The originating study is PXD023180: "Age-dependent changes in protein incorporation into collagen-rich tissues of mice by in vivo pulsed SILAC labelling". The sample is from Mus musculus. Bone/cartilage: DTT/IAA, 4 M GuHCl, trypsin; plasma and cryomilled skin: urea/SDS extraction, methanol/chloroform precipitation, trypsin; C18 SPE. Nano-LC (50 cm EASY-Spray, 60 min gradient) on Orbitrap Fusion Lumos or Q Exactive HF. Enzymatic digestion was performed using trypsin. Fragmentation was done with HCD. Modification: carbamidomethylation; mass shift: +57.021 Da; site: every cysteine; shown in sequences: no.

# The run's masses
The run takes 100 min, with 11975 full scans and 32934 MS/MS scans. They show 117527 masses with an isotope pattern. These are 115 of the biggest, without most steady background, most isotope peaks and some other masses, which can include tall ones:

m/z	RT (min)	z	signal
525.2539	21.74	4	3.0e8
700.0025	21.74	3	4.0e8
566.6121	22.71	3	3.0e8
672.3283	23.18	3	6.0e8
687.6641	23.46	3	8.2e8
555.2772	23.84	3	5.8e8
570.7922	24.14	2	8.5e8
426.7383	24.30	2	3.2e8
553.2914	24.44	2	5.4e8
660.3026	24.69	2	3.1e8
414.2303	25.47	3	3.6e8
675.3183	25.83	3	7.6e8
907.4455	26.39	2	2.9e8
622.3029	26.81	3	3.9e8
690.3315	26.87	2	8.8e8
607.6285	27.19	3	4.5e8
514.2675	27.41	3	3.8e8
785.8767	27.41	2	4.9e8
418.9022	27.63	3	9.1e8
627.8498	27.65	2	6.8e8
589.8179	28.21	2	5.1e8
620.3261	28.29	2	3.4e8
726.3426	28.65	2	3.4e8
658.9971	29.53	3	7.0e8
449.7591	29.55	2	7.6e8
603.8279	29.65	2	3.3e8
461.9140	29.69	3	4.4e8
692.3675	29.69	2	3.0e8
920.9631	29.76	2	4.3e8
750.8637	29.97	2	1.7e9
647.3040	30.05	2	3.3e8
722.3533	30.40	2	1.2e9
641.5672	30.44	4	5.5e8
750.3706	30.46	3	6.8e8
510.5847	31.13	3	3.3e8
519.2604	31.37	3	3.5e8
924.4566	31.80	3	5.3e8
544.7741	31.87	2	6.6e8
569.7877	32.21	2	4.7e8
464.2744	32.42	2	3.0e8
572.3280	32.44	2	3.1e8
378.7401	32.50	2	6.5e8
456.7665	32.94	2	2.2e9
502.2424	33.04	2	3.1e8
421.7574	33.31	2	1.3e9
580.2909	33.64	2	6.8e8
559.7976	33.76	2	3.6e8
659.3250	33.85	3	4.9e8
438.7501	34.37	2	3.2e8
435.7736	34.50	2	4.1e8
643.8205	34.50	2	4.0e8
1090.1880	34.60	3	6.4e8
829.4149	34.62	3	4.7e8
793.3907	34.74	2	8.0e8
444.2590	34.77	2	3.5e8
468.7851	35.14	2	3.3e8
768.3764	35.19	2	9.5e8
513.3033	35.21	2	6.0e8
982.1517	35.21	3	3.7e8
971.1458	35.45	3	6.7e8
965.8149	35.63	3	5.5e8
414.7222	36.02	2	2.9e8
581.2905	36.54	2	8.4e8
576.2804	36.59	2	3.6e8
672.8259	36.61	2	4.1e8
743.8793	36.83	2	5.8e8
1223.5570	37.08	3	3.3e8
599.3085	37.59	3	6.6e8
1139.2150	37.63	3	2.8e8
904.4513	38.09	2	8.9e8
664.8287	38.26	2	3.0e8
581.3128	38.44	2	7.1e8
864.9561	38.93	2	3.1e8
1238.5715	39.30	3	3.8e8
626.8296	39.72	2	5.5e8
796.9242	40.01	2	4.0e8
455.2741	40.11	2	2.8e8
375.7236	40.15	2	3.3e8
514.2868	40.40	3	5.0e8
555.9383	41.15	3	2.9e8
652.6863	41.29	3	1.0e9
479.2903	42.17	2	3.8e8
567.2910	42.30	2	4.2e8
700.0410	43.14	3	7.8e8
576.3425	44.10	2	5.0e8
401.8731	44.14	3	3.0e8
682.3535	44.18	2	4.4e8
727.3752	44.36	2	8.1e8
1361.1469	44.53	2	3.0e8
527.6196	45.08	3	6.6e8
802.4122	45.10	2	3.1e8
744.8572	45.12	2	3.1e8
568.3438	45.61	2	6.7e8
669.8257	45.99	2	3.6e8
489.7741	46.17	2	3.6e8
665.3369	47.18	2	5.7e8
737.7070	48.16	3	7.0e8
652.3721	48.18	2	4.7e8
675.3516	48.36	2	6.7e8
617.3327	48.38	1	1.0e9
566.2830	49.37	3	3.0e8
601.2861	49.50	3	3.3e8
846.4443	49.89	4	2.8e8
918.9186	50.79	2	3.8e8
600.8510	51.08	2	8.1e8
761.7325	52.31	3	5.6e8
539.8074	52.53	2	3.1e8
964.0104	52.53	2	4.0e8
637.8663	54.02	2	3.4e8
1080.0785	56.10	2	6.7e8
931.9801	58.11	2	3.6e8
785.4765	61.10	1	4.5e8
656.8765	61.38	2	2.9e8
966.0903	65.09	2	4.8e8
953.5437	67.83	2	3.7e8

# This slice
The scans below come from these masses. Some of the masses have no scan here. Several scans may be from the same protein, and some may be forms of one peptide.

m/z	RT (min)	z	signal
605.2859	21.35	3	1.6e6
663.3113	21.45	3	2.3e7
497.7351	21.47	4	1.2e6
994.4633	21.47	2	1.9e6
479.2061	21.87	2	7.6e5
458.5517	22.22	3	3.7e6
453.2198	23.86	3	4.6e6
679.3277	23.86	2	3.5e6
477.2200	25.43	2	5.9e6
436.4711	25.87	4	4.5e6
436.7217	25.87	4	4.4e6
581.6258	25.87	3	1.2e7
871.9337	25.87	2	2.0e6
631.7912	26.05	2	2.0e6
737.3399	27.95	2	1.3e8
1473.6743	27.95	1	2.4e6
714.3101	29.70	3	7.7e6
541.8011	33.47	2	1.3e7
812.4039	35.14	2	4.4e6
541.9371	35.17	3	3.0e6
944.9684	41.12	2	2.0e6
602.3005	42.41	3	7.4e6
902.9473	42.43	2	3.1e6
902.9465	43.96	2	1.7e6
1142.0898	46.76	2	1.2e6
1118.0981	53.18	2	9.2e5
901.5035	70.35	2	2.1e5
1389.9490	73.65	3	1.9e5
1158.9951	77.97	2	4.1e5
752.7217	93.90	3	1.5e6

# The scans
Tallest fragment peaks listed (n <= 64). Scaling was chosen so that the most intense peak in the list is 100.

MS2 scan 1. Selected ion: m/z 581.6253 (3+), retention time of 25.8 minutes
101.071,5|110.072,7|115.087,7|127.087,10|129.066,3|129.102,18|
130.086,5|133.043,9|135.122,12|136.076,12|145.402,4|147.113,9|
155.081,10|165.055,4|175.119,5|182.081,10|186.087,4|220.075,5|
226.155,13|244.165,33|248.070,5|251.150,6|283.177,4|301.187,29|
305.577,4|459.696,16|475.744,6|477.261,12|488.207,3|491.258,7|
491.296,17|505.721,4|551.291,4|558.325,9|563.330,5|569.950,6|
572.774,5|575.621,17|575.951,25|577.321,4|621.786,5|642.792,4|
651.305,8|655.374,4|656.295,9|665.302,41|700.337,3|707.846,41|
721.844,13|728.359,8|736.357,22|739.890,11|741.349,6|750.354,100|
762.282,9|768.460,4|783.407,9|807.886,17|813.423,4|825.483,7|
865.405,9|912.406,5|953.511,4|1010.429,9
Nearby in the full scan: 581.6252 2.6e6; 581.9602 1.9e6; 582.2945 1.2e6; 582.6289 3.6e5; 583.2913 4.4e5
Possible peptides:
* CSGERGDRGPIGSIGPK | 0.99
Source protein: Collagen alpha-3(VI) chain (Col6a3, E9PWQ3)
Assignments: internal-GP-CO = 127.087, y1-H2O = 129.102, y1-NH3 = 130.086, a1 = 133.043, y1 = 147.113, internal-GP = 155.081, a2 = 220.075, y2-H2O = 226.155, y2 = 244.165, b2 = 248.070, y3-H2O = 283.177, y3 = 301.187, b8^2+ = 459.696, b9^2+ = 488.207, y10^2+ = 491.296, y6 = 558.325, precursor-H2O^3+ = 575.621, precursor-NH3^3+ = 575.951, y12^2+ = 577.321, b12^2+ = 621.786, y13^2+ = 655.374, b13-H2O^2+ = 656.295, b13^2+ = 665.302, b14^2+ = 721.844, y15-NH3^2+ = 739.890, b15-H2O^2+ = 741.349, b15^2+ = 750.354, b7 = 762.282, y8 = 768.460, y16-NH3^2+ = 783.407, y9 = 825.483

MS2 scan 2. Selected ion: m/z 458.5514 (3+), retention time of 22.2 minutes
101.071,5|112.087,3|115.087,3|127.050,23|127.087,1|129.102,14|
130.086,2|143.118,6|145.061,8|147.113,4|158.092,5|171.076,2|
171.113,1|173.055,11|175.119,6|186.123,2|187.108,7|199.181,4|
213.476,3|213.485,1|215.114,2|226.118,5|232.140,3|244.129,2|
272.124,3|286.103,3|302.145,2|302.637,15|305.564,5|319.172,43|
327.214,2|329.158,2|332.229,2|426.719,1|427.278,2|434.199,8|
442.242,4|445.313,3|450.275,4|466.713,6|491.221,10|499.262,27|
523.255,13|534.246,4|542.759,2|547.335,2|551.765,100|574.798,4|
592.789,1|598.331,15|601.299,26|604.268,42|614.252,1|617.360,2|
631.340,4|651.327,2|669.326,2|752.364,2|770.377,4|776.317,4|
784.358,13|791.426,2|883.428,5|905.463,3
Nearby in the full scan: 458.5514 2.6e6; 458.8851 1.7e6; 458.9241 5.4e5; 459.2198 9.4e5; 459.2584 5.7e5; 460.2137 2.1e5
Possible peptides:
* GDVGIRGDP[Oxidation]GDSGR | 0.90
Source protein: Collagen alpha-3(VI) chain (Col6a3, E9PWQ3)
Assignments: imm. R-NH3 = 112.087, internal-GI-CO = 143.118, a2 = 145.061, y1-NH3 = 158.092, internal-P[Oxidation]G = 171.076, internal-GI = 171.113, b2 = 173.055, y1 = 175.119, y2-NH3 = 215.114, y2 = 232.140, a3 = 244.129, b3 = 272.124, internal-GDP[Oxidation] = 286.103, y3-NH3 = 302.145, y6^2+ = 302.637, y3 = 319.172, internal-GIR = 327.214, internal-RGD = 329.158, y4 = 434.199, internal-IRGD = 442.242, y9^2+ = 466.713, y5 = 491.221, y10^2+ = 523.255, y11-H2O^2+ = 542.759, y11^2+ = 551.765, y12-NH3^2+ = 592.789, b6 = 598.331, y12^2+ = 601.299, y6 = 604.268, b8-H2O = 752.364, b8 = 770.377, y8 = 776.317, b9 = 883.428

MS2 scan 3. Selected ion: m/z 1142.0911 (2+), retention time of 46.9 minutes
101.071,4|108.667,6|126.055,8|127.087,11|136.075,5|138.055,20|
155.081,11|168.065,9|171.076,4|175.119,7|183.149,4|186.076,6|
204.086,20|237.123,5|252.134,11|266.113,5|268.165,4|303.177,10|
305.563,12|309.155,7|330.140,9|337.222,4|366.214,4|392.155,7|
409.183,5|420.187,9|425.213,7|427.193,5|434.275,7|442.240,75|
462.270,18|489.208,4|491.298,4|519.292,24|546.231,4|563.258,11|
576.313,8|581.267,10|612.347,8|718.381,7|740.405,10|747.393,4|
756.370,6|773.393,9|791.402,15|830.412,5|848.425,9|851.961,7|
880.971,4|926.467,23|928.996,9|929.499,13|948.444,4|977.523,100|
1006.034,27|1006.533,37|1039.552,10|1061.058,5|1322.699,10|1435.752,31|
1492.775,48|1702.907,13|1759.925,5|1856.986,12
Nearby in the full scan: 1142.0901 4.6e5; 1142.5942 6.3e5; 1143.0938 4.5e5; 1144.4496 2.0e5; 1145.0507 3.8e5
Possible peptides:
* GSQGPPGPIGP[Oxidation]P[Oxidation]GLIGEQGIP[Oxidation]GPR | 0.70
Source protein: Collagen alpha-3(VI) chain (Col6a3, E9PWQ3), if the peptide is right
Assignments: imm. Q = 101.071, internal-GP-CO = 127.087, internal-GP = 155.081, internal-GP[Oxidation] = 171.076, y1 = 175.119, internal-GPP = 252.134, internal-GPI = 268.165, internal-GPPG = 309.155, b4 = 330.140, b5-H2O = 409.183, y4-NH3 = 425.213, b5 = 427.193, y4 = 442.240, internal-PPGPI = 462.270, internal-PPGPIG = 519.292, b7-H2O = 563.258, b7 = 581.267, y6 = 612.347, y14^2+ = 718.381, y7 = 740.405, b9-H2O = 773.393, b9 = 791.402, b10-H2O = 830.412, b10 = 848.425, y17^2+ = 851.961, y9 = 926.467, y19^2+ = 928.996, y19^2+ iso1 = 929.499, y20^2+ = 977.523, y21^2+ = 1006.034, y21^2+ iso1 = 1006.533, y10 = 1039.552, y22-H2O^2+ = 1061.058, y13 = 1322.699, y14 = 1435.752, y15 = 1492.775, y17 = 1702.907, y18 = 1759.925, y19 = 1856.986

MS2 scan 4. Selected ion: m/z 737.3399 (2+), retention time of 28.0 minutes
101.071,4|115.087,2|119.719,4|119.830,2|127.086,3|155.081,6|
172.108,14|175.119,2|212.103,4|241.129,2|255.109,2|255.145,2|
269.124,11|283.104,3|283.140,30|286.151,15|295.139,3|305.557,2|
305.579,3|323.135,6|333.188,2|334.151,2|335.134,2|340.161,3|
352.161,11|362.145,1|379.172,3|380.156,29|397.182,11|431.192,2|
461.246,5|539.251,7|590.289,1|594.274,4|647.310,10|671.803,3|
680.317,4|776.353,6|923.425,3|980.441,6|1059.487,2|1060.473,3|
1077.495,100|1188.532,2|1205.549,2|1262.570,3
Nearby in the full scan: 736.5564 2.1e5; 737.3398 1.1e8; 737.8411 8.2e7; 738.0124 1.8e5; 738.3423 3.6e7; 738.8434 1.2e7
Possible peptides:
* GGPGQPGFEGEQGTR | 0.99
Source protein: Collagen alpha-3(VI) chain (Col6a3, E9PWQ3)
Assignments: imm. Q = 101.071, internal-GP-CO = 127.086, internal-GP = 155.081, y1 = 175.119, b3 = 212.103, a4 = 241.129, b4 = 269.124, internal-PGQ = 283.140, y3 = 333.188, internal-GPGQ = 340.161, b5-H2O = 379.172, b5-NH3 = 380.156, b5 = 397.182, internal-PGFE = 431.192, y4 = 461.246, y10^2+ = 539.251, y5 = 590.289, y11-H2O^2+ = 594.274, y6 = 647.310, y13-NH3^2+ = 671.803, y13^2+ = 680.317, y7 = 776.353, y8 = 923.425, y9 = 980.441, y10-H2O = 1059.487, y10-NH3 = 1060.473, y10 = 1077.495, y11-NH3 = 1188.532, y11 = 1205.549, y12 = 1262.570

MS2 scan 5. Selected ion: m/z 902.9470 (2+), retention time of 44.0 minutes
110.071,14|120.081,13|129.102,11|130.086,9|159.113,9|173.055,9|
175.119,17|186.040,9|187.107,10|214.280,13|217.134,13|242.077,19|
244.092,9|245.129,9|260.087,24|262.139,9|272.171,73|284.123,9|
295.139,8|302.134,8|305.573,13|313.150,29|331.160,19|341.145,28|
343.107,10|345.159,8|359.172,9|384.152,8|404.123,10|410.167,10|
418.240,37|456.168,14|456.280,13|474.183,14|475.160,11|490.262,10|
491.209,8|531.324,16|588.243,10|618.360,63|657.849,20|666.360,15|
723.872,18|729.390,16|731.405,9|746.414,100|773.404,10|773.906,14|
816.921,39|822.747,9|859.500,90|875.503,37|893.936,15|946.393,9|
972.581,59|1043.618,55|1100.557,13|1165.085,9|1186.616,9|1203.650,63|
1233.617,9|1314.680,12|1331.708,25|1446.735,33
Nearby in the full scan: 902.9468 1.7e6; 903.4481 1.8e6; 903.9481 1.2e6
Possible peptides:
* GDSVDQCALIQSIRDK | 0.99
Source protein: Collagen alpha-3(VI) chain (Col6a3, E9PWQ3)
Assignments: y1-H2O = 129.102, y1-NH3 = 130.086, internal-SV-CO = 159.113, b2 = 173.055, internal-SV = 187.107, b3-H2O = 242.077, internal-DQ = 244.092, b3 = 260.087, y2 = 262.139, internal-DSV-H2O = 284.123, internal-DSV = 302.134, b4-H2O = 341.145, internal-CAL = 345.159, internal-DQC = 404.123, y3 = 418.240, b5-H2O = 456.168, b5 = 474.183, internal-DQCA = 475.160, y4 = 531.324, y5 = 618.360, y11-NH3^2+ = 657.849, y11^2+ = 666.360, y12^2+ = 723.872, y6-NH3 = 729.390, y6 = 746.414, y13^2+ = 773.404, y13^2+ iso1 = 773.906, y14^2+ = 816.921, y7 = 859.500, precursor-H2O^2+ = 893.936, b9 = 946.393, y8 = 972.581, y9 = 1043.618, y10-NH3 = 1186.616, y10 = 1203.650, y11-NH3 = 1314.680, y11 = 1331.708, y12 = 1446.735

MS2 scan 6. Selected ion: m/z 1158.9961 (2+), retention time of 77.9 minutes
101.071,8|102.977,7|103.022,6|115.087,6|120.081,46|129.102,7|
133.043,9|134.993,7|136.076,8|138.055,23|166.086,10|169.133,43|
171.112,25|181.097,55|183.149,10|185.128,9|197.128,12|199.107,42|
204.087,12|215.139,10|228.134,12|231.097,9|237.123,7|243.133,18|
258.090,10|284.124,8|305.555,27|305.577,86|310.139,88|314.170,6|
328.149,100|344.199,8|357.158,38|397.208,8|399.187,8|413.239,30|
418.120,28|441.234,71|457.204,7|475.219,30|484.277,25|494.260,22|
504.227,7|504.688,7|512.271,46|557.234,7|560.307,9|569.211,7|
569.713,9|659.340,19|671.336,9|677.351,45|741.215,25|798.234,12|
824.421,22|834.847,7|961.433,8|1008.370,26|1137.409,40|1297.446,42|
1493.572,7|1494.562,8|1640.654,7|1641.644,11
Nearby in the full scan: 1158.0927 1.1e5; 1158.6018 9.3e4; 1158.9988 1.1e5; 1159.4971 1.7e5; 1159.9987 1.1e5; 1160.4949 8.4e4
Possible peptides:
* CPCCYGPLECPVFPTELAF | 0.98
Source protein: Collagen alpha-3(VI) chain (Col6a3, E9PWQ3)
Assignments: imm. F = 120.081, a1 = 133.043, imm. Y = 136.076, y1 = 166.086, y2 = 237.123, b2 = 258.090, internal-PTE-H2O = 310.139, internal-ELA = 314.170, internal-PTE = 328.149, internal-PVF = 344.199, internal-CPV = 357.158, internal-GPLE = 397.208, b3 = 418.120, internal-PTEL = 441.234, internal-FPTE = 475.219, internal-CPVF = 504.227, internal-PTELA = 512.271, y6-H2O = 659.340, internal-PVFPTE = 671.336, y6 = 677.351, b5 = 741.215, b6 = 798.234, y7 = 824.421, b8 = 1008.370, b9 = 1137.409, b10 = 1297.446, b12 = 1493.572, b13 = 1640.654, b13 iso1 = 1641.644

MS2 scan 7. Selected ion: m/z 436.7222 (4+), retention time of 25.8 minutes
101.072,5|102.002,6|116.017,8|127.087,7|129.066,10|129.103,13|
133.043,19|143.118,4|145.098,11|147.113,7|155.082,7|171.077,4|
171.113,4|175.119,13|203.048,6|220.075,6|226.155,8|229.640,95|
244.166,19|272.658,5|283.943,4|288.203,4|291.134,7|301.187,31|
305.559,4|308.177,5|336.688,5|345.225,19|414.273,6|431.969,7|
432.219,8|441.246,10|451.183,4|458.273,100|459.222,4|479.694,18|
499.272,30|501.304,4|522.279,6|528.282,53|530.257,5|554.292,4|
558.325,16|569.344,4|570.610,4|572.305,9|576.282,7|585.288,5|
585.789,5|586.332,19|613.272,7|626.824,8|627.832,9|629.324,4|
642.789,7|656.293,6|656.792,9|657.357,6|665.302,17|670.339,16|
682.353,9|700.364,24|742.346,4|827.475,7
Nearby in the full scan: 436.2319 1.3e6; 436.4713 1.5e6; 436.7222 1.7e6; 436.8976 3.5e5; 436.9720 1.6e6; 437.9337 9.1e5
Possible peptides:
* CSGERGDRGPIGSIGPK picked at isotope +1 | 0.99
Source protein: Collagen alpha-3(VI) chain (Col6a3, E9PWQ3)
Assignments: y1-H2O = 129.103, a1 = 133.043, y1 = 147.113, a2 = 220.075, y2-H2O = 226.155, y2 = 244.166, y3 = 301.187, y4 = 414.273, precursor-H2O^4+ = 431.969, precursor-NH3^4+ = 432.219, b8-NH3^2+ = 451.183, b9-NH3^2+ = 479.694, y15^3+ = 499.272, y5 = 501.304, y16^3+ = 528.282, y6 = 558.325, b12-NH3^2+ = 613.272, b13-H2O^2+ = 656.293, b13-NH3^2+ = 656.792, b13^2+ = 665.302

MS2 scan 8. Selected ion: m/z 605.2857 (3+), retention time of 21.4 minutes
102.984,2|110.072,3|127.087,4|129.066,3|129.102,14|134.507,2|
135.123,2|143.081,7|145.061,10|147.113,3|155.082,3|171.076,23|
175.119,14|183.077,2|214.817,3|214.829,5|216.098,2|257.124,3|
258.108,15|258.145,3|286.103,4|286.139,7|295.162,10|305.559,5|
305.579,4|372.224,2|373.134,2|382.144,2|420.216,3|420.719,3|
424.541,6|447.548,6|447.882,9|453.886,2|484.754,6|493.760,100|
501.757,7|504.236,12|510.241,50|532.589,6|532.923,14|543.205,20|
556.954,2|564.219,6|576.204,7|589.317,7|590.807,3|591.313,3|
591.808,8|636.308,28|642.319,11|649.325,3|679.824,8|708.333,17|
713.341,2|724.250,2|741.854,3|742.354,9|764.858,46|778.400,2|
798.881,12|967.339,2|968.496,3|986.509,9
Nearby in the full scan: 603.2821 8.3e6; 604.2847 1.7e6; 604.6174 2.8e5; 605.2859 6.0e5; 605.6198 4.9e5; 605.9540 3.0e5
Possible peptides:
* DGIP[Oxidation]GSP[Oxidation]GDPGKDGGSGRR | 0.40
Source protein: Collagen alpha-3(VI) chain (Col6a3, E9PWQ3), if the peptide is right
Assignments: internal-PG-CO = 127.087, internal-P[Oxidation]G-CO = 143.081, a2 = 145.061, internal-PG = 155.082, internal-P[Oxidation]G = 171.076, y1 = 175.119, internal-P[Oxidation]GS = 258.108, a3 = 258.145, internal-P[Oxidation]GD = 286.103, b3 = 286.139, y6^2+ = 295.162, internal-SP[Oxidation]GD = 373.134, y10-H2O^2+ = 484.754, y10^2+ = 493.760, y16^3+ = 510.241, internal-P[Oxidation]GSP[Oxidation]GD = 543.205, y6 = 589.317, y13^2+ = 636.308, y14^2+ = 679.824, y15^2+ = 708.333, y16^2+ = 764.858, y10-H2O = 968.496, y10 = 986.509

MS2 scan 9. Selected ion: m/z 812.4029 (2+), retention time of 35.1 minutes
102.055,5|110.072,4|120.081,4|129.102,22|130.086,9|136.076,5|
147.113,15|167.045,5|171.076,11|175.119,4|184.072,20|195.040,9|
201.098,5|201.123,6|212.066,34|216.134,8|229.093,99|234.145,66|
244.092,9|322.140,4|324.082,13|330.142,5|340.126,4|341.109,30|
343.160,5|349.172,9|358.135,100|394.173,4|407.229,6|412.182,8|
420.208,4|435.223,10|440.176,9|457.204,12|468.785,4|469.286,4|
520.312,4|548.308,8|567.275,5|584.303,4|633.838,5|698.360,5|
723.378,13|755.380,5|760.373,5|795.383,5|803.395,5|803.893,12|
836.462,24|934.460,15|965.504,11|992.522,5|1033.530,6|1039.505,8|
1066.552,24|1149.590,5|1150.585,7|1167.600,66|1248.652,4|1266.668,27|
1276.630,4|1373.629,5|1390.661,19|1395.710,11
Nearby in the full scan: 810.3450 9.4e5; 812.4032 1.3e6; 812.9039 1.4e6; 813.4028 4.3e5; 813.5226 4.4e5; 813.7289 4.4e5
Possible peptides:
* NNEVTTEIRFADSK | 0.99
Source protein: Collagen alpha-3(VI) chain (Col6a3, E9PWQ3)
Assignments: imm. E = 102.055, imm. F = 120.081, y1-H2O = 129.102, y1-NH3 = 130.086, y1 = 147.113, a2 = 201.098, internal-VT = 201.123, b2-NH3 = 212.066, y2-H2O = 216.134, b2 = 229.093, y2 = 234.145, internal-NE = 244.092, a3 = 330.142, b3-H2O = 340.126, b3-NH3 = 341.109, internal-NEV = 343.160, y3 = 349.172, b3 = 358.135, y4 = 420.208, b4-NH3 = 440.176, b4 = 457.204, y5 = 567.275, y10^2+ = 584.303, y11^2+ = 633.838, y12^2+ = 698.360, y6 = 723.378, y13^2+ = 755.380, precursor-H2O^2+ = 803.395, precursor-NH3^2+ = 803.893, y7 = 836.462, y8 = 965.504, y9 = 1066.552, y10-H2O = 1149.590, y10-H2O iso1 = 1150.585, y10 = 1167.600, y11-H2O = 1248.652, y11 = 1266.668, b12-NH3 = 1373.629, b12 = 1390.661, y12 = 1395.710

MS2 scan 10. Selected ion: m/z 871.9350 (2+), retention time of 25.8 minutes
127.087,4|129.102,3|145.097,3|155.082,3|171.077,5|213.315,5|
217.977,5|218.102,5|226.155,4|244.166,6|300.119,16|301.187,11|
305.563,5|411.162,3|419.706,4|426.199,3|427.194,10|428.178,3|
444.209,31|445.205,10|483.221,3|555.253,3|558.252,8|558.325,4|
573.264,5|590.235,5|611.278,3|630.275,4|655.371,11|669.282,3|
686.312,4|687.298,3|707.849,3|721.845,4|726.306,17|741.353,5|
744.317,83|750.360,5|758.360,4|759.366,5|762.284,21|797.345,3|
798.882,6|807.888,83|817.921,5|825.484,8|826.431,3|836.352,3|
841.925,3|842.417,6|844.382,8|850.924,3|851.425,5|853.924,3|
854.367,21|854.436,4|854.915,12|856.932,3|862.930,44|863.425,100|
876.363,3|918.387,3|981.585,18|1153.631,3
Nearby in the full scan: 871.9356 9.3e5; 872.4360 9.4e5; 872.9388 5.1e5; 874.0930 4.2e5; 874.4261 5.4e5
The same neutral mass as scan 1, at another charge and at about the same time. Shared peaks include scan 1's b7, b14^2+, b15^2+, y2, y3, y6, y9 and y13^2+.
Possible peptides:
* CSGERGDRGPIGSIGPK | 0.99
Source protein: Collagen alpha-3(VI) chain (Col6a3, E9PWQ3)
Assignments: y1-H2O = 129.102, y2-H2O = 226.155, y2 = 244.166, y3 = 301.187, y6 = 558.325, b5 = 590.235, y13^2+ = 655.371, b14^2+ = 721.845, b15-H2O^2+ = 741.353, b15^2+ = 750.360, b7 = 762.284, b16^2+ = 798.882, y9 = 825.484, precursor-H2O^2+ = 862.930, precursor-NH3^2+ = 863.425, b8 = 918.387, y10 = 981.585, y12 = 1153.631

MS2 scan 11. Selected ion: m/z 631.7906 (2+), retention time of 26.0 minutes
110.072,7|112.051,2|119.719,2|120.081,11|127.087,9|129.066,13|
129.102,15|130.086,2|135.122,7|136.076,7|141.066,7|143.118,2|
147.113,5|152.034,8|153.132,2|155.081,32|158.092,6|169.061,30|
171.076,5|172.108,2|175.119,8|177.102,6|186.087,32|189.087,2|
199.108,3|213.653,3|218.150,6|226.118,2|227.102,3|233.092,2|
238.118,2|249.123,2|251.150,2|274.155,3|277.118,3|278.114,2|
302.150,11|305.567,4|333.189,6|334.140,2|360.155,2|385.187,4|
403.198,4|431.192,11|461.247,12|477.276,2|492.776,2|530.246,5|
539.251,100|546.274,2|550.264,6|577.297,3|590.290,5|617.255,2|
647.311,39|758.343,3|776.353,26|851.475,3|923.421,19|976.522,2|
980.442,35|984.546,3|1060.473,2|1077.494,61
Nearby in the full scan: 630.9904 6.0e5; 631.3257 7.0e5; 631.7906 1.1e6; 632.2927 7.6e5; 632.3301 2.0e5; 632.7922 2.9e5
Against scan 4, this peptide measures about 211.10 Da lighter. Shared peaks include scan 4's y4, y5, y6, y7, y8, y9, y10 and y10^2+. Moved by the same mass: that scan's b5 to 186.087 (b2 here).
Possible peptides:
* GQPGFEGEQGTR | 0.99
Source protein: Collagen alpha-3(VI) chain (Col6a3, E9PWQ3)
Assignments: imm. F = 120.081, internal-PG-CO = 127.087, internal-PG = 155.081, a2 = 158.092, b2-NH3 = 169.061, y1 = 175.119, b2 = 186.087, internal-QP = 226.118, internal-FE-CO = 249.123, internal-FE = 277.118, internal-PGF = 302.150, y3 = 333.189, internal-GFE = 334.140, internal-PGFE = 431.192, y4 = 461.247, y10-H2O^2+ = 530.246, y10^2+ = 539.251, y5 = 590.290, internal-PGFEGE = 617.255, y6 = 647.311, y7-H2O = 758.343, y7 = 776.353, y8 = 923.421, y9 = 980.442, y10-NH3 = 1060.473, y10 = 1077.494

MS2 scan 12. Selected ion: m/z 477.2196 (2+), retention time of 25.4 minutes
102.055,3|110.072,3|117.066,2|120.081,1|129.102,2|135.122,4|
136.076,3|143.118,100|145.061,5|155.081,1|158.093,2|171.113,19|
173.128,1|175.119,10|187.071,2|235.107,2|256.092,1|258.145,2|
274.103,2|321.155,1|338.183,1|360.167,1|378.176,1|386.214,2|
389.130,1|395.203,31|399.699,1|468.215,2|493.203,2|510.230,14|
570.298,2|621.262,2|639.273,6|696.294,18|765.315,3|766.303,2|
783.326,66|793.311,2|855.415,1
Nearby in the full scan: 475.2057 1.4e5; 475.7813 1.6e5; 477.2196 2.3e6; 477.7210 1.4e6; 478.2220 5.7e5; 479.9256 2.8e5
Possible peptides:
* GISGEDGYR | 0.99
Source protein: Collagen alpha-3(VI) chain (Col6a3, E9PWQ3)
Assignments: imm. E = 102.055, internal-SG-CO = 117.066, imm. Y = 136.076, a2 = 143.118, internal-SG = 145.061, y1-NH3 = 158.093, b2 = 171.113, y1 = 175.119, internal-GE = 187.071, internal-SGE-H2O = 256.092, b3 = 258.145, internal-SGE = 274.103, y2-NH3 = 321.155, y2 = 338.183, y3-NH3 = 378.176, internal-SGED = 389.130, y3 = 395.203, precursor-H2O^2+ = 468.215, y4-NH3 = 493.203, y4 = 510.230, y5-H2O = 621.262, y5 = 639.273, y6 = 696.294, y7-H2O = 765.315, y7-NH3 = 766.303, y7 = 783.326

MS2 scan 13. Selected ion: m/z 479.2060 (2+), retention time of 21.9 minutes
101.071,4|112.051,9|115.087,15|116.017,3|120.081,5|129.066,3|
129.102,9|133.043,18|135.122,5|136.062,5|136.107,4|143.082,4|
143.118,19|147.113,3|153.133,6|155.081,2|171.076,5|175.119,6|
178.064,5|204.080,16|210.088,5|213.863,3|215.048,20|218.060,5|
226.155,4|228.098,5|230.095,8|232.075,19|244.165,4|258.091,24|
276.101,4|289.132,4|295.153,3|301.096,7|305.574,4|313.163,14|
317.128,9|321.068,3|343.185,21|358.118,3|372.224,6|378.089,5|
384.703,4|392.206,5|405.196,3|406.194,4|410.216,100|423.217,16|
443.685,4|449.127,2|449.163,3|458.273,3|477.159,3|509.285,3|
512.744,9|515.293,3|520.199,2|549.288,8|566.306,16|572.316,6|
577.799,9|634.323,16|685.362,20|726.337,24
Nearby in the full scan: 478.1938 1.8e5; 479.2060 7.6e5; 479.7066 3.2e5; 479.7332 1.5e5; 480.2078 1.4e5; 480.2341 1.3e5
Possible peptides:
* ACCGVPCK[Label:13C(6)] | 0.99
Source protein: Collagen alpha-3(VI) chain (Col6a3, E9PWQ3)
Assignments: imm. C(cam) = 133.043, y1-H2O = 135.122, y1-NH3 = 136.107, y1 = 153.133, a2 = 204.080, b2 = 232.075, y2-H2O = 295.153, y2 = 313.163, internal-CGV = 317.128, internal-CCG = 378.089, y3-H2O = 392.206, y3 = 410.216, y7^2+ = 443.685, b4 = 449.127, internal-CCGV = 477.159, y4 = 509.285, y5 = 566.306, y6 = 726.337

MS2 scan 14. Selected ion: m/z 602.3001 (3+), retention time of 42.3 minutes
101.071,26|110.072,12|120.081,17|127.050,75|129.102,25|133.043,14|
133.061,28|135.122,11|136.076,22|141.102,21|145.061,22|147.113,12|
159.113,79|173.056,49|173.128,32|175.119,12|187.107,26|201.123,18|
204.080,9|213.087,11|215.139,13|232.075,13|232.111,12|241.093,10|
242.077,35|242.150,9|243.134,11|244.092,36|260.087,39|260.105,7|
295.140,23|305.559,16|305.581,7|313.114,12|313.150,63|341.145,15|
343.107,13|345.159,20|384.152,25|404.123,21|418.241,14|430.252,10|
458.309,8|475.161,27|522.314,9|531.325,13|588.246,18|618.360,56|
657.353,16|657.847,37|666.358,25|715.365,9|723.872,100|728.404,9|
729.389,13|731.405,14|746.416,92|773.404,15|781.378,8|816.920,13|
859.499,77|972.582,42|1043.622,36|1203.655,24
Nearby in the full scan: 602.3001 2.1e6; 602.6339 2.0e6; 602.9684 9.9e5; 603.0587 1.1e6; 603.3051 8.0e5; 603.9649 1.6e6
Same neutral mass as scan 5, at another charge, but 2 min earlier. Shared peaks include scan 5's y7, y8, y9, y10, y11^2+, y12^2+, y13^2+ and y14^2+.
Possible peptides:
* GDSVDQCALIQSIRDK | 0.99
Source protein: Collagen alpha-3(VI) chain (Col6a3, E9PWQ3)
Assignments: imm. Q = 101.071, y1-H2O = 129.102, imm. C(cam) = 133.043, a2 = 145.061, y1 = 147.113, internal-SV-CO = 159.113, b2 = 173.056, internal-SI-CO = 173.128, internal-SV = 187.107, internal-SI = 201.123, internal-CA-CO = 204.080, internal-CA = 232.075, b3-H2O = 242.077, internal-IQ = 242.150, internal-DQ = 244.092, b3 = 260.087, b4-H2O = 341.145, internal-CAL = 345.159, internal-DQC = 404.123, y3 = 418.241, y7^2+ = 430.252, internal-DQCA = 475.161, y9^2+ = 522.314, y4 = 531.325, y5 = 618.360, y11-H2O^2+ = 657.353, y11-NH3^2+ = 657.847, y11^2+ = 666.358, y12-NH3^2+ = 715.365, y12^2+ = 723.872, y6-H2O = 728.404, y6-NH3 = 729.389, y6 = 746.416, y13^2+ = 773.404, y14^2+ = 816.920, y7 = 859.499, y8 = 972.582, y9 = 1043.622, y10 = 1203.655

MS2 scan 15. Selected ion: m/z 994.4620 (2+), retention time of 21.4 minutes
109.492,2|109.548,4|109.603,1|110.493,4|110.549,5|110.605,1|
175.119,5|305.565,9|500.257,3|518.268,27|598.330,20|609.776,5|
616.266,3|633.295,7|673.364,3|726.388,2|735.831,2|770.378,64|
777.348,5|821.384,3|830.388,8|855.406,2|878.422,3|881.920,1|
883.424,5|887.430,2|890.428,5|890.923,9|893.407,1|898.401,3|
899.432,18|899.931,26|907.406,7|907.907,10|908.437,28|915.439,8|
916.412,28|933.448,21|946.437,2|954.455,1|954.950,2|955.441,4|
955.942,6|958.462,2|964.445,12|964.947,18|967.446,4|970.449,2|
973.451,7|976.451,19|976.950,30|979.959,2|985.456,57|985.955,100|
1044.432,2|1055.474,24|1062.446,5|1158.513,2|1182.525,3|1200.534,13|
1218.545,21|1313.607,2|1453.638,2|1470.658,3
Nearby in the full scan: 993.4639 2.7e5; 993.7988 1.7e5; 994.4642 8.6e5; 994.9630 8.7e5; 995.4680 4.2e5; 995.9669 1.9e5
Against scan 2, the neutral mass is about 614.28 Da heavier. Shared peaks include scan 2's b6, b8, b9 and y1. Shifted by that mass, divided by the ion's charge: that scan's y3 to 933.448 (y8 here), y6 to 1218.545 (y11 here), y6^2+ to 609.776 (y11^2+ here), y10^2+ to 830.388 (y15^2+ here), y12^2+ to 908.437 (y17^2+ here).
Possible peptides:
* GDVGIRGDP[Oxidation]GDSGRDSQQR | 0.90
Source protein: Collagen alpha-3(VI) chain (Col6a3, E9PWQ3)
Assignments: y1 = 175.119, y4-H2O = 500.257, y4 = 518.268, b6 = 598.330, y11^2+ = 609.776, y5-NH3 = 616.266, y5 = 633.295, b15^2+ = 735.831, b8 = 770.378, y15-H2O^2+ = 821.384, y15^2+ = 830.388, b9 = 883.424, b18-H2O^2+ = 898.401, y17-H2O^2+ = 899.432, y17-NH3^2+ = 899.931, b18^2+ = 907.406, b18^2+ iso1 = 907.907, y17^2+ = 908.437, y8-H2O = 915.439, y8 = 933.448, precursor-H2O^2+ = 985.456, precursor-NH3^2+ = 985.955, b11 = 1055.474, y11-H2O = 1200.534, y11 = 1218.545, b15-NH3 = 1453.638, b15 = 1470.658

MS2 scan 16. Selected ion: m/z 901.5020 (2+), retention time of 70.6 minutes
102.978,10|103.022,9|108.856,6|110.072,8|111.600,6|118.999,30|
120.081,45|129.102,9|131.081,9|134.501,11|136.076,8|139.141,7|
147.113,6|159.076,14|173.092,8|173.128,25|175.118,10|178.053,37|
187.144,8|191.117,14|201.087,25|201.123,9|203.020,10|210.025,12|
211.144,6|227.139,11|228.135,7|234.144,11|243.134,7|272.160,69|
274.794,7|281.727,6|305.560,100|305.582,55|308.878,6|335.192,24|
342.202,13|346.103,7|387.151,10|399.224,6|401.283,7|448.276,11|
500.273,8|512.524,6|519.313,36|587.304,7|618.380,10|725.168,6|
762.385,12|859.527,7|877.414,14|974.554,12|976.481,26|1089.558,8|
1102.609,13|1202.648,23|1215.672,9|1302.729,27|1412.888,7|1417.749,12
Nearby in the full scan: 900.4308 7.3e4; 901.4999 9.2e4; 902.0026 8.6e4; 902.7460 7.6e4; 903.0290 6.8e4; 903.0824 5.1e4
Possible peptides:
* SALLDSIQN[Deamidated]LQVALTSK | 0.98
Source protein: Collagen alpha-3(VI) chain (Col6a3, E9PWQ3)
Assignments: y1-H2O = 129.102, a2 = 131.081, y1 = 147.113, b2 = 159.076, y2 = 234.144, b3 = 272.160, y3 = 335.192, internal-LLD = 342.202, y4 = 448.276, b5 = 500.273, y5 = 519.313, b6 = 587.304, y6 = 618.380, y8 = 859.527, y9 = 974.554, y10 = 1102.609, y12 = 1302.729, y13 = 1417.749

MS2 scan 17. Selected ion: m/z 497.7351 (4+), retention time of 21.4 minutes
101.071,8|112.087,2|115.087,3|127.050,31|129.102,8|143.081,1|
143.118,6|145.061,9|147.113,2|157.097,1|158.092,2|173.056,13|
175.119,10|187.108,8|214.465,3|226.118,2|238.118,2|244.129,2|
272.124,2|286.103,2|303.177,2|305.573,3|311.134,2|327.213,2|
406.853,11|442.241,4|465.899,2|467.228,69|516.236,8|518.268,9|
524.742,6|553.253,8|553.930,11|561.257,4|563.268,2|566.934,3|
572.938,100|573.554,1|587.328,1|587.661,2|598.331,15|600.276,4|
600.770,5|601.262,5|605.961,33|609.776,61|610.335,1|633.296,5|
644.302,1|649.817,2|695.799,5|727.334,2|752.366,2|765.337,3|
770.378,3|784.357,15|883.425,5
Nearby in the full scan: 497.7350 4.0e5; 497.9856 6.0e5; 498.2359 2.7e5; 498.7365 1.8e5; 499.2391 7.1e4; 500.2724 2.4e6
The same neutral mass as scan 15, at another charge and at about the same time. Shared peaks include that scan's b6, b8, b9, y1, y4, y5 and y11^2+.
Possible peptides:
* GDVGIRGDP[Oxidation]GDSGRDSQQR | 0.90
Source protein: Collagen alpha-3(VI) chain (Col6a3, E9PWQ3)
Assignments: imm. Q = 101.071, imm. R-NH3 = 112.087, internal-VG-CO = 129.102, a2 = 145.061, internal-VG = 157.097, y1-NH3 = 158.092, b2 = 173.056, y1 = 175.119, a3 = 244.129, b3 = 272.124, internal-GDP[Oxidation] = 286.103, y2 = 303.177, b4-H2O = 311.134, internal-GIR = 327.213, y11^3+ = 406.853, internal-IRGD = 442.241, y8^2+ = 467.228, y14^3+ = 516.236, y4 = 518.268, y9^2+ = 524.742, y10^2+ = 553.253, y15^3+ = 553.930, y16^3+ = 572.938, b6 = 598.331, y11-H2O^2+ = 600.770, y11-NH3^2+ = 601.262, y17^3+ = 605.961, y11^2+ = 609.776, y5 = 633.296, y18^3+ = 644.302, y13^2+ = 695.799, b8-H2O = 752.366, y14-NH3^2+ = 765.337, b8 = 770.378, b9 = 883.425

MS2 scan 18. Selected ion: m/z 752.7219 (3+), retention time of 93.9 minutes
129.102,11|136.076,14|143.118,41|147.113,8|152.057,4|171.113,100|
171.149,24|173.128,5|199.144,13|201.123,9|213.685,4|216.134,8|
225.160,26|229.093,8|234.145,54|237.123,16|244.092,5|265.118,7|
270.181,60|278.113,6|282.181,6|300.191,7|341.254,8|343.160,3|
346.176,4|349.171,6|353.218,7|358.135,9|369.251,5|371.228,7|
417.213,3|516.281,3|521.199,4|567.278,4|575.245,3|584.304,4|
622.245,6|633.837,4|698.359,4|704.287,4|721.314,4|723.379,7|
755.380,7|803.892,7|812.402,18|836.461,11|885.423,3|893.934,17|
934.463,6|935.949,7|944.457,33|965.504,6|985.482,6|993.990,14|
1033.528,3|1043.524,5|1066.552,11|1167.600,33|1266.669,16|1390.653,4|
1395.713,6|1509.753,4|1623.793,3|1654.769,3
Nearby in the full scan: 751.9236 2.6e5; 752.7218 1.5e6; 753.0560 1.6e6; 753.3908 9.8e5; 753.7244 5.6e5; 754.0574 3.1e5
Against scan 9, this peptide measures about 632.35 Da heavier. Shared peaks include scan 9's y9, y10, y10^2+, y11, y11^2+, y12, y12^2+ and y13^2+.
Possible peptides:
* VAVVTYNNEVTTEIRFADSK | 0.99
Source protein: Collagen alpha-3(VI) chain (Col6a3, E9PWQ3)
Assignments: y1-H2O = 129.102, imm. Y = 136.076, a2 = 143.118, y1 = 147.113, b2 = 171.113, internal-VV-CO = 171.149, internal-VT-CO = 173.128, internal-VV = 199.144, internal-VT = 201.123, y2-H2O = 216.134, internal-NN = 229.093, y2 = 234.145, internal-TY-CO = 237.123, internal-NE = 244.092, internal-TY = 265.118, b3 = 270.181, internal-YN = 278.113, internal-VVT-H2O = 282.181, internal-VVT = 300.191, a4 = 341.254, internal-NEV = 343.160, y3 = 349.171, internal-NNE = 358.135, b4 = 369.251, internal-AVVT = 371.228, internal-YNNE = 521.199, y5 = 567.278, y10^2+ = 584.304, y11^2+ = 633.837, y12^2+ = 698.359, y6 = 723.379, y13^2+ = 755.380, y14-NH3^2+ = 803.892, y14^2+ = 812.402, y7 = 836.461, y15-NH3^2+ = 885.423, y15^2+ = 893.934, y16-NH3^2+ = 935.949, y16^2+ = 944.457, y8 = 965.504, y17-NH3^2+ = 985.482, y17^2+ = 993.990, y18^2+ = 1043.524, y9 = 1066.552, y10 = 1167.600, y11 = 1266.669, y12 = 1395.713, y13 = 1509.753, y14 = 1623.793

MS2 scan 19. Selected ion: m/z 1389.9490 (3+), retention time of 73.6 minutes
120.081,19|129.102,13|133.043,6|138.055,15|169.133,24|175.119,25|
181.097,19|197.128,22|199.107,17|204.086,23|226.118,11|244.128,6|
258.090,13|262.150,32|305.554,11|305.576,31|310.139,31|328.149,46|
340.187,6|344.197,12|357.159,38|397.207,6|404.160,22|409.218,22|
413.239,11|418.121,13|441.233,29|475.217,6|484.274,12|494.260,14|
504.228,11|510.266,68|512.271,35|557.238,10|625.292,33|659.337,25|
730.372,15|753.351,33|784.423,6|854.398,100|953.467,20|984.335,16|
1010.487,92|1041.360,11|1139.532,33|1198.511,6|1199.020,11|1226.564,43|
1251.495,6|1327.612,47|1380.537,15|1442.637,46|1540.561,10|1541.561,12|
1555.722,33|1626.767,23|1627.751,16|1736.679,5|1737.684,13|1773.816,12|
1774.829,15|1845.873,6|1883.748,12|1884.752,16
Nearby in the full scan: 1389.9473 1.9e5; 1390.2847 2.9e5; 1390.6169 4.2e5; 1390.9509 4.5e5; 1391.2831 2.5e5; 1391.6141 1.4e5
Possible peptides:
* DKCPCCYGPLECPVFPTELAFALDTSEGVTQDTFSR | 0.98
Source protein: Collagen alpha-3(VI) chain (Col6a3, E9PWQ3)
Assignments: imm. F = 120.081, imm. C(cam) = 133.043, internal-PV-CO = 169.133, y1 = 175.119, internal-PT-H2O = 181.097, internal-PV = 197.128, internal-PT = 199.107, b2-H2O = 226.118, b2 = 244.128, internal-CP = 258.090, y2 = 262.150, internal-PTE-H2O = 310.139, internal-PTE = 328.149, internal-PLE = 340.187, internal-PVF = 344.197, internal-CPV = 357.159, internal-GPLE = 397.207, b3 = 404.160, y3 = 409.218, internal-CPC = 418.121, internal-PTEL = 441.233, internal-FPTE = 475.217, internal-CPVF = 504.228, y4 = 510.266, internal-PTELA = 512.271, y5 = 625.292, internal-PTELAF = 659.337, y6 = 753.351, y7 = 854.398, y8 = 953.467, b7 = 984.335, y9 = 1010.487, b8 = 1041.360, y10 = 1139.532, y11 = 1226.564, b10 = 1251.495, y12 = 1327.612, b11 = 1380.537, y13 = 1442.637, b12 = 1540.561, b12 iso1 = 1541.561, y14 = 1555.722, y15 = 1626.767, b14 = 1736.679, y16 = 1773.816, y16 iso1 = 1774.829, b15 = 1883.748, b15 iso1 = 1884.752

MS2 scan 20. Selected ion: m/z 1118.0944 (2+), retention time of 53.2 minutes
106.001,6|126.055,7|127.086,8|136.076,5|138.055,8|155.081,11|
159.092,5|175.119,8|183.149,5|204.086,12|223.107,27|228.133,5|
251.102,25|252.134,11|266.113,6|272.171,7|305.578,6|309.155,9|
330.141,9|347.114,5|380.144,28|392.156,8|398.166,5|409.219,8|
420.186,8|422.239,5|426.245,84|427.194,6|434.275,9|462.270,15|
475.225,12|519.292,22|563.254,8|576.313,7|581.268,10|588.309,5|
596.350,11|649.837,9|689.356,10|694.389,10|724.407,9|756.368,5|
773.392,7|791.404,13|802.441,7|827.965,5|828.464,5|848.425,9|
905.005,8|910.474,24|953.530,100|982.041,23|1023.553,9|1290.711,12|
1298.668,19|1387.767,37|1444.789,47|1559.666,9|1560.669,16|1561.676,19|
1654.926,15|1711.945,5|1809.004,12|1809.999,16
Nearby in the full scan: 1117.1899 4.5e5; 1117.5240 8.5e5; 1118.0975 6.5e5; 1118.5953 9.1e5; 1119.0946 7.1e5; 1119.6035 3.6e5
Possible peptides:
* GSQGPPGPIGPPGLIGEQGIPGPR | 0.99
Source protein: Collagen alpha-3(VI) chain (Col6a3, E9PWQ3)
Assignments: internal-GP-CO = 127.086, internal-GP = 155.081, y1 = 175.119, internal-GPP = 252.134, y2 = 272.171, internal-GPPG = 309.155, b4 = 330.141, y4-NH3 = 409.219, internal-PGPIG = 422.239, y4 = 426.245, b5 = 427.194, internal-PPGPI = 462.270, internal-PPGPIG = 519.292, b7-H2O = 563.254, b7 = 581.268, y6 = 596.350, y14^2+ = 694.389, y7 = 724.407, b9-H2O = 773.392, b9 = 791.404, y17^2+ = 827.965, y17^2+ iso1 = 828.464, b10 = 848.425, y19^2+ = 905.005, y9 = 910.474, y20^2+ = 953.530, y21^2+ = 982.041, y10 = 1023.553, y13 = 1290.711, y14 = 1387.767, y15 = 1444.789, y17 = 1654.926, y18 = 1711.945, y19 = 1809.004, y19 iso1 = 1809.999

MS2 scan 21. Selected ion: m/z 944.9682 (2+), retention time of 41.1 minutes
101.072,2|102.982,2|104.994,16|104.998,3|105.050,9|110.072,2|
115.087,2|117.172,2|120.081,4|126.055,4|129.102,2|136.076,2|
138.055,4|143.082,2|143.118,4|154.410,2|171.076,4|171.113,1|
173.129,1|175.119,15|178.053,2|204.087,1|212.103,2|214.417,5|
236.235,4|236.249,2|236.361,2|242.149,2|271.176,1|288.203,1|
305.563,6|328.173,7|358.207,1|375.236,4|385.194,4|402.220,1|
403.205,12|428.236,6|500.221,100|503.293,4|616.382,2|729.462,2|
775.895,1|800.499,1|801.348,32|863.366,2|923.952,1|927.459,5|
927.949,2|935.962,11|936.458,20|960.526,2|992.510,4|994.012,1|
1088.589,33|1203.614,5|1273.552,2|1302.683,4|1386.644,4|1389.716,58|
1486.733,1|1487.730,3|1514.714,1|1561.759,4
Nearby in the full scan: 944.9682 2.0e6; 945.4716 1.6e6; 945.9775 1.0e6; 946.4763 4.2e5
Possible peptides:
* GNRGDSVDQCALIQSIR | 0.99
Source protein: Collagen alpha-3(VI) chain (Col6a3, E9PWQ3)
Assignments: imm. Q = 101.072, y1 = 175.119, internal-IQ = 242.149, y2-NH3 = 271.176, y2 = 288.203, b3 = 328.173, y3-NH3 = 358.207, y3 = 375.236, b4 = 385.194, b5 = 500.221, y4 = 503.293, y5 = 616.382, y6 = 729.462, y7 = 800.499, b8 = 801.348, precursor-H2O^2+ = 935.962, precursor-NH3^2+ = 936.458, y8 = 960.526, y9 = 1088.589, y10 = 1203.614, b12 = 1273.552, y11 = 1302.683, b13 = 1386.644, y12 = 1389.716, y13-H2O = 1486.733, b14 = 1514.714, y14 = 1561.759

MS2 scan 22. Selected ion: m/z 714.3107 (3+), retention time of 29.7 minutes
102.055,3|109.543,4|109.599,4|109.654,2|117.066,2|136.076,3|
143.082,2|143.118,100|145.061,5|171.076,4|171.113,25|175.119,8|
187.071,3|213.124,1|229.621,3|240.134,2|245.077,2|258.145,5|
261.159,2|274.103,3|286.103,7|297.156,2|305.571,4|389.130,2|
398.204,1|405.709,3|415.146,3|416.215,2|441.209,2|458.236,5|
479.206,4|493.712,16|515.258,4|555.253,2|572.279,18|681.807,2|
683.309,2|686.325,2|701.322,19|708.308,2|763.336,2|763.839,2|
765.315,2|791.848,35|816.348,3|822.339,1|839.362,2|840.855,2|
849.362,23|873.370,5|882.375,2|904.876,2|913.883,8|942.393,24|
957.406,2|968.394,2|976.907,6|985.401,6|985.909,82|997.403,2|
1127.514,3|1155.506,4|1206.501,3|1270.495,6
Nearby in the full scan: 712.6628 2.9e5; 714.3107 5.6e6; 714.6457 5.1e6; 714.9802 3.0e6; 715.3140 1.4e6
Compared with scan 12, this peptide measures about 1187.49 Da heavier. Recurring here: scan 12's b2, b3 and y1.
Possible peptides:
* GISGEDGYRGYP[Oxidation]GDEGGPGER | 0.90
Source protein: Collagen alpha-3(VI) chain (Col6a3, E9PWQ3)
Assignments: imm. E = 102.055, internal-SG-CO = 117.066, imm. Y = 136.076, internal-P[Oxidation]G-CO = 143.082, a2 = 143.118, internal-SG = 145.061, internal-P[Oxidation]G = 171.076, b2 = 171.113, y1 = 175.119, internal-GE = 187.071, y4^2+ = 229.621, b3-H2O = 240.134, internal-ED = 245.077, b3 = 258.145, internal-SGE = 274.103, internal-P[Oxidation]GD = 286.103, b4-H2O = 297.156, internal-SGED = 389.130, internal-P[Oxidation]GDE = 415.146, y4-NH3 = 441.209, y4 = 458.236, y10^2+ = 493.712, y5 = 515.258, y6-NH3 = 555.253, y6 = 572.279, y13^2+ = 681.807, y7-H2O = 683.309, y7 = 701.322, precursor-H2O^3+ = 708.308, y14^2+ = 763.336, y14^2+ iso1 = 763.839, y15^2+ = 791.848, y8 = 816.348, y16-NH3^2+ = 840.855, y16^2+ = 849.362, y9 = 873.370, y17-H2O^2+ = 904.876, y17^2+ = 913.883, y18^2+ = 942.393, y19-H2O^2+ = 976.907, y19^2+ = 985.909, a11 = 1127.514, b11 = 1155.506, y12 = 1206.501

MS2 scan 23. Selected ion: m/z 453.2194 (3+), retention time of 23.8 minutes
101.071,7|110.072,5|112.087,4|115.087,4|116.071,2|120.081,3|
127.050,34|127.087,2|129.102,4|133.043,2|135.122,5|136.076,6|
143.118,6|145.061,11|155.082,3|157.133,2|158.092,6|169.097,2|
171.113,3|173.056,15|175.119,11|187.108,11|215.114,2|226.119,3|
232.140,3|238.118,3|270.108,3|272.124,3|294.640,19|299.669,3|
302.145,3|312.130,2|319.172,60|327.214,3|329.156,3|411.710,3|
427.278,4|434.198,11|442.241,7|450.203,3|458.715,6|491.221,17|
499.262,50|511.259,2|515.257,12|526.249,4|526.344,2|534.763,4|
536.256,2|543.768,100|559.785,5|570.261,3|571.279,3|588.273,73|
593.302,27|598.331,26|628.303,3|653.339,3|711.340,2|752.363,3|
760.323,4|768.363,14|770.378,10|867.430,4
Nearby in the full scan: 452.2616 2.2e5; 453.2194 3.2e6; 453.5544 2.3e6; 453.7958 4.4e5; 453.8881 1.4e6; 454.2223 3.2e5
Against scan 2, the neutral mass is about 16.00 Da lighter. The peaks in common include scan 2's b3, b6, b8, y1, y2, y3, y4 and y5. Moved by the same mass, divided by the ion's charge: that scan's b9 to 867.430, y6 to 588.273, y6^2+ to 294.640, y8 to 760.323, y9^2+ to 458.715.
Possible peptides:
* GDVGIRGDPGDSGR | 0.99
Source protein: Collagen alpha-3(VI) chain (Col6a3, E9PWQ3)
Assignments: imm. R-NH3 = 112.087, internal-PG-CO = 127.087, internal-GI-CO = 143.118, a2 = 145.061, internal-PG = 155.082, y1-NH3 = 158.092, internal-GI = 171.113, b2 = 173.056, y1 = 175.119, y2-NH3 = 215.114, y2 = 232.140, internal-GDP = 270.108, b3 = 272.124, y6^2+ = 294.640, b6^2+ = 299.669, y3-NH3 = 302.145, y3 = 319.172, internal-GIR = 327.214, internal-RGD = 329.156, y4 = 434.198, internal-IRGD = 442.241, y9-NH3^2+ = 450.203, y9^2+ = 458.715, y5 = 491.221, y10^2+ = 515.257, y11-H2O^2+ = 534.763, y11^2+ = 543.768, y6-H2O = 570.261, y6 = 588.273, y12^2+ = 593.302, b6 = 598.331, b8-H2O = 752.363, y8 = 760.323, b8 = 770.378, b9 = 867.430

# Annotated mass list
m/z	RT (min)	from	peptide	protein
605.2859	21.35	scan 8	DGIP[Oxidation]GSP[Oxidation]GDPGKDGGSGRR (only a guess)	Col6a3, if the peptide is right
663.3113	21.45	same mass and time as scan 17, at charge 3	GDVGIRGDP[Oxidation]GDSGRDSQQR	Col6a3
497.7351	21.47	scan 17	GDVGIRGDP[Oxidation]GDSGRDSQQR	Col6a3
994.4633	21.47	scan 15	GDVGIRGDP[Oxidation]GDSGRDSQQR	Col6a3
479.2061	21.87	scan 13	ACCGVPCK[Label:13C(6)]	Col6a3
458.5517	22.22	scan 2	GDVGIRGDP[Oxidation]GDSGR	Col6a3
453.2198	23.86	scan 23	GDVGIRGDPGDSGR	Col6a3
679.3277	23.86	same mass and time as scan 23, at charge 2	GDVGIRGDPGDSGR	Col6a3
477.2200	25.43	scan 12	GISGEDGYR	Col6a3
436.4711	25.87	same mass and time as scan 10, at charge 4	CSGERGDRGPIGSIGPK	Col6a3
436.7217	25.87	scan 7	CSGERGDRGPIGSIGPK picked at isotope +1	Col6a3
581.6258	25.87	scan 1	CSGERGDRGPIGSIGPK	Col6a3
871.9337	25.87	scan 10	CSGERGDRGPIGSIGPK	Col6a3
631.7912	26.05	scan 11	GQPGFEGEQGTR	Col6a3
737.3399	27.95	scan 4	GGPGQPGFEGEQGTR	Col6a3
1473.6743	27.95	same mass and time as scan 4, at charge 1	GGPGQPGFEGEQGTR	Col6a3
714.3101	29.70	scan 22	GISGEDGYRGYP[Oxidation]GDEGGPGER	Col6a3
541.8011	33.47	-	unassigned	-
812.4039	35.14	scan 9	NNEVTTEIRFADSK	Col6a3
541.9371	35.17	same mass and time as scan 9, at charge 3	NNEVTTEIRFADSK	Col6a3
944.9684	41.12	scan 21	GNRGDSVDQCALIQSIR	Col6a3
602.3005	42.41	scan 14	GDSVDQCALIQSIRDK	Col6a3
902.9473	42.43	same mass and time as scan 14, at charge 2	GDSVDQCALIQSIRDK	Col6a3
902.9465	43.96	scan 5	GDSVDQCALIQSIRDK	Col6a3
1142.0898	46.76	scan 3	GSQGPPGPIGP[Oxidation]P[Oxidation]GLIGEQGIP[Oxidation]GPR (uncertain)	Col6a3, if the peptide is right
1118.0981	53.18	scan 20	GSQGPPGPIGPPGLIGEQGIPGPR	Col6a3
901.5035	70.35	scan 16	SALLDSIQN[Deamidated]LQVALTSK	Col6a3
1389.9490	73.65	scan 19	DKCPCCYGPLECPVFPTELAFALDTSEGVTQDTFSR	Col6a3
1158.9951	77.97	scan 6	CPCCYGPLECPVFPTELAF	Col6a3
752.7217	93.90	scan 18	VAVVTYNNEVTTEIRFADSK	Col6a3

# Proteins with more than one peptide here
- Scans 1, 2, 4, 5, 6, 7, 9, 10, 11, 12, 13, 14, 15, 16, 17, 18, 19, 20, 21, 22 and 23: 16 peptides of Collagen alpha-3(VI) chain (Col6a3, E9PWQ3). These scans cover residues 2025-2070, 2146-2164, 2210-2248, 2365-2417, 2442-2461 and 2464-2480 of its 3284 residues. Scans 3 and 8 may belong here too.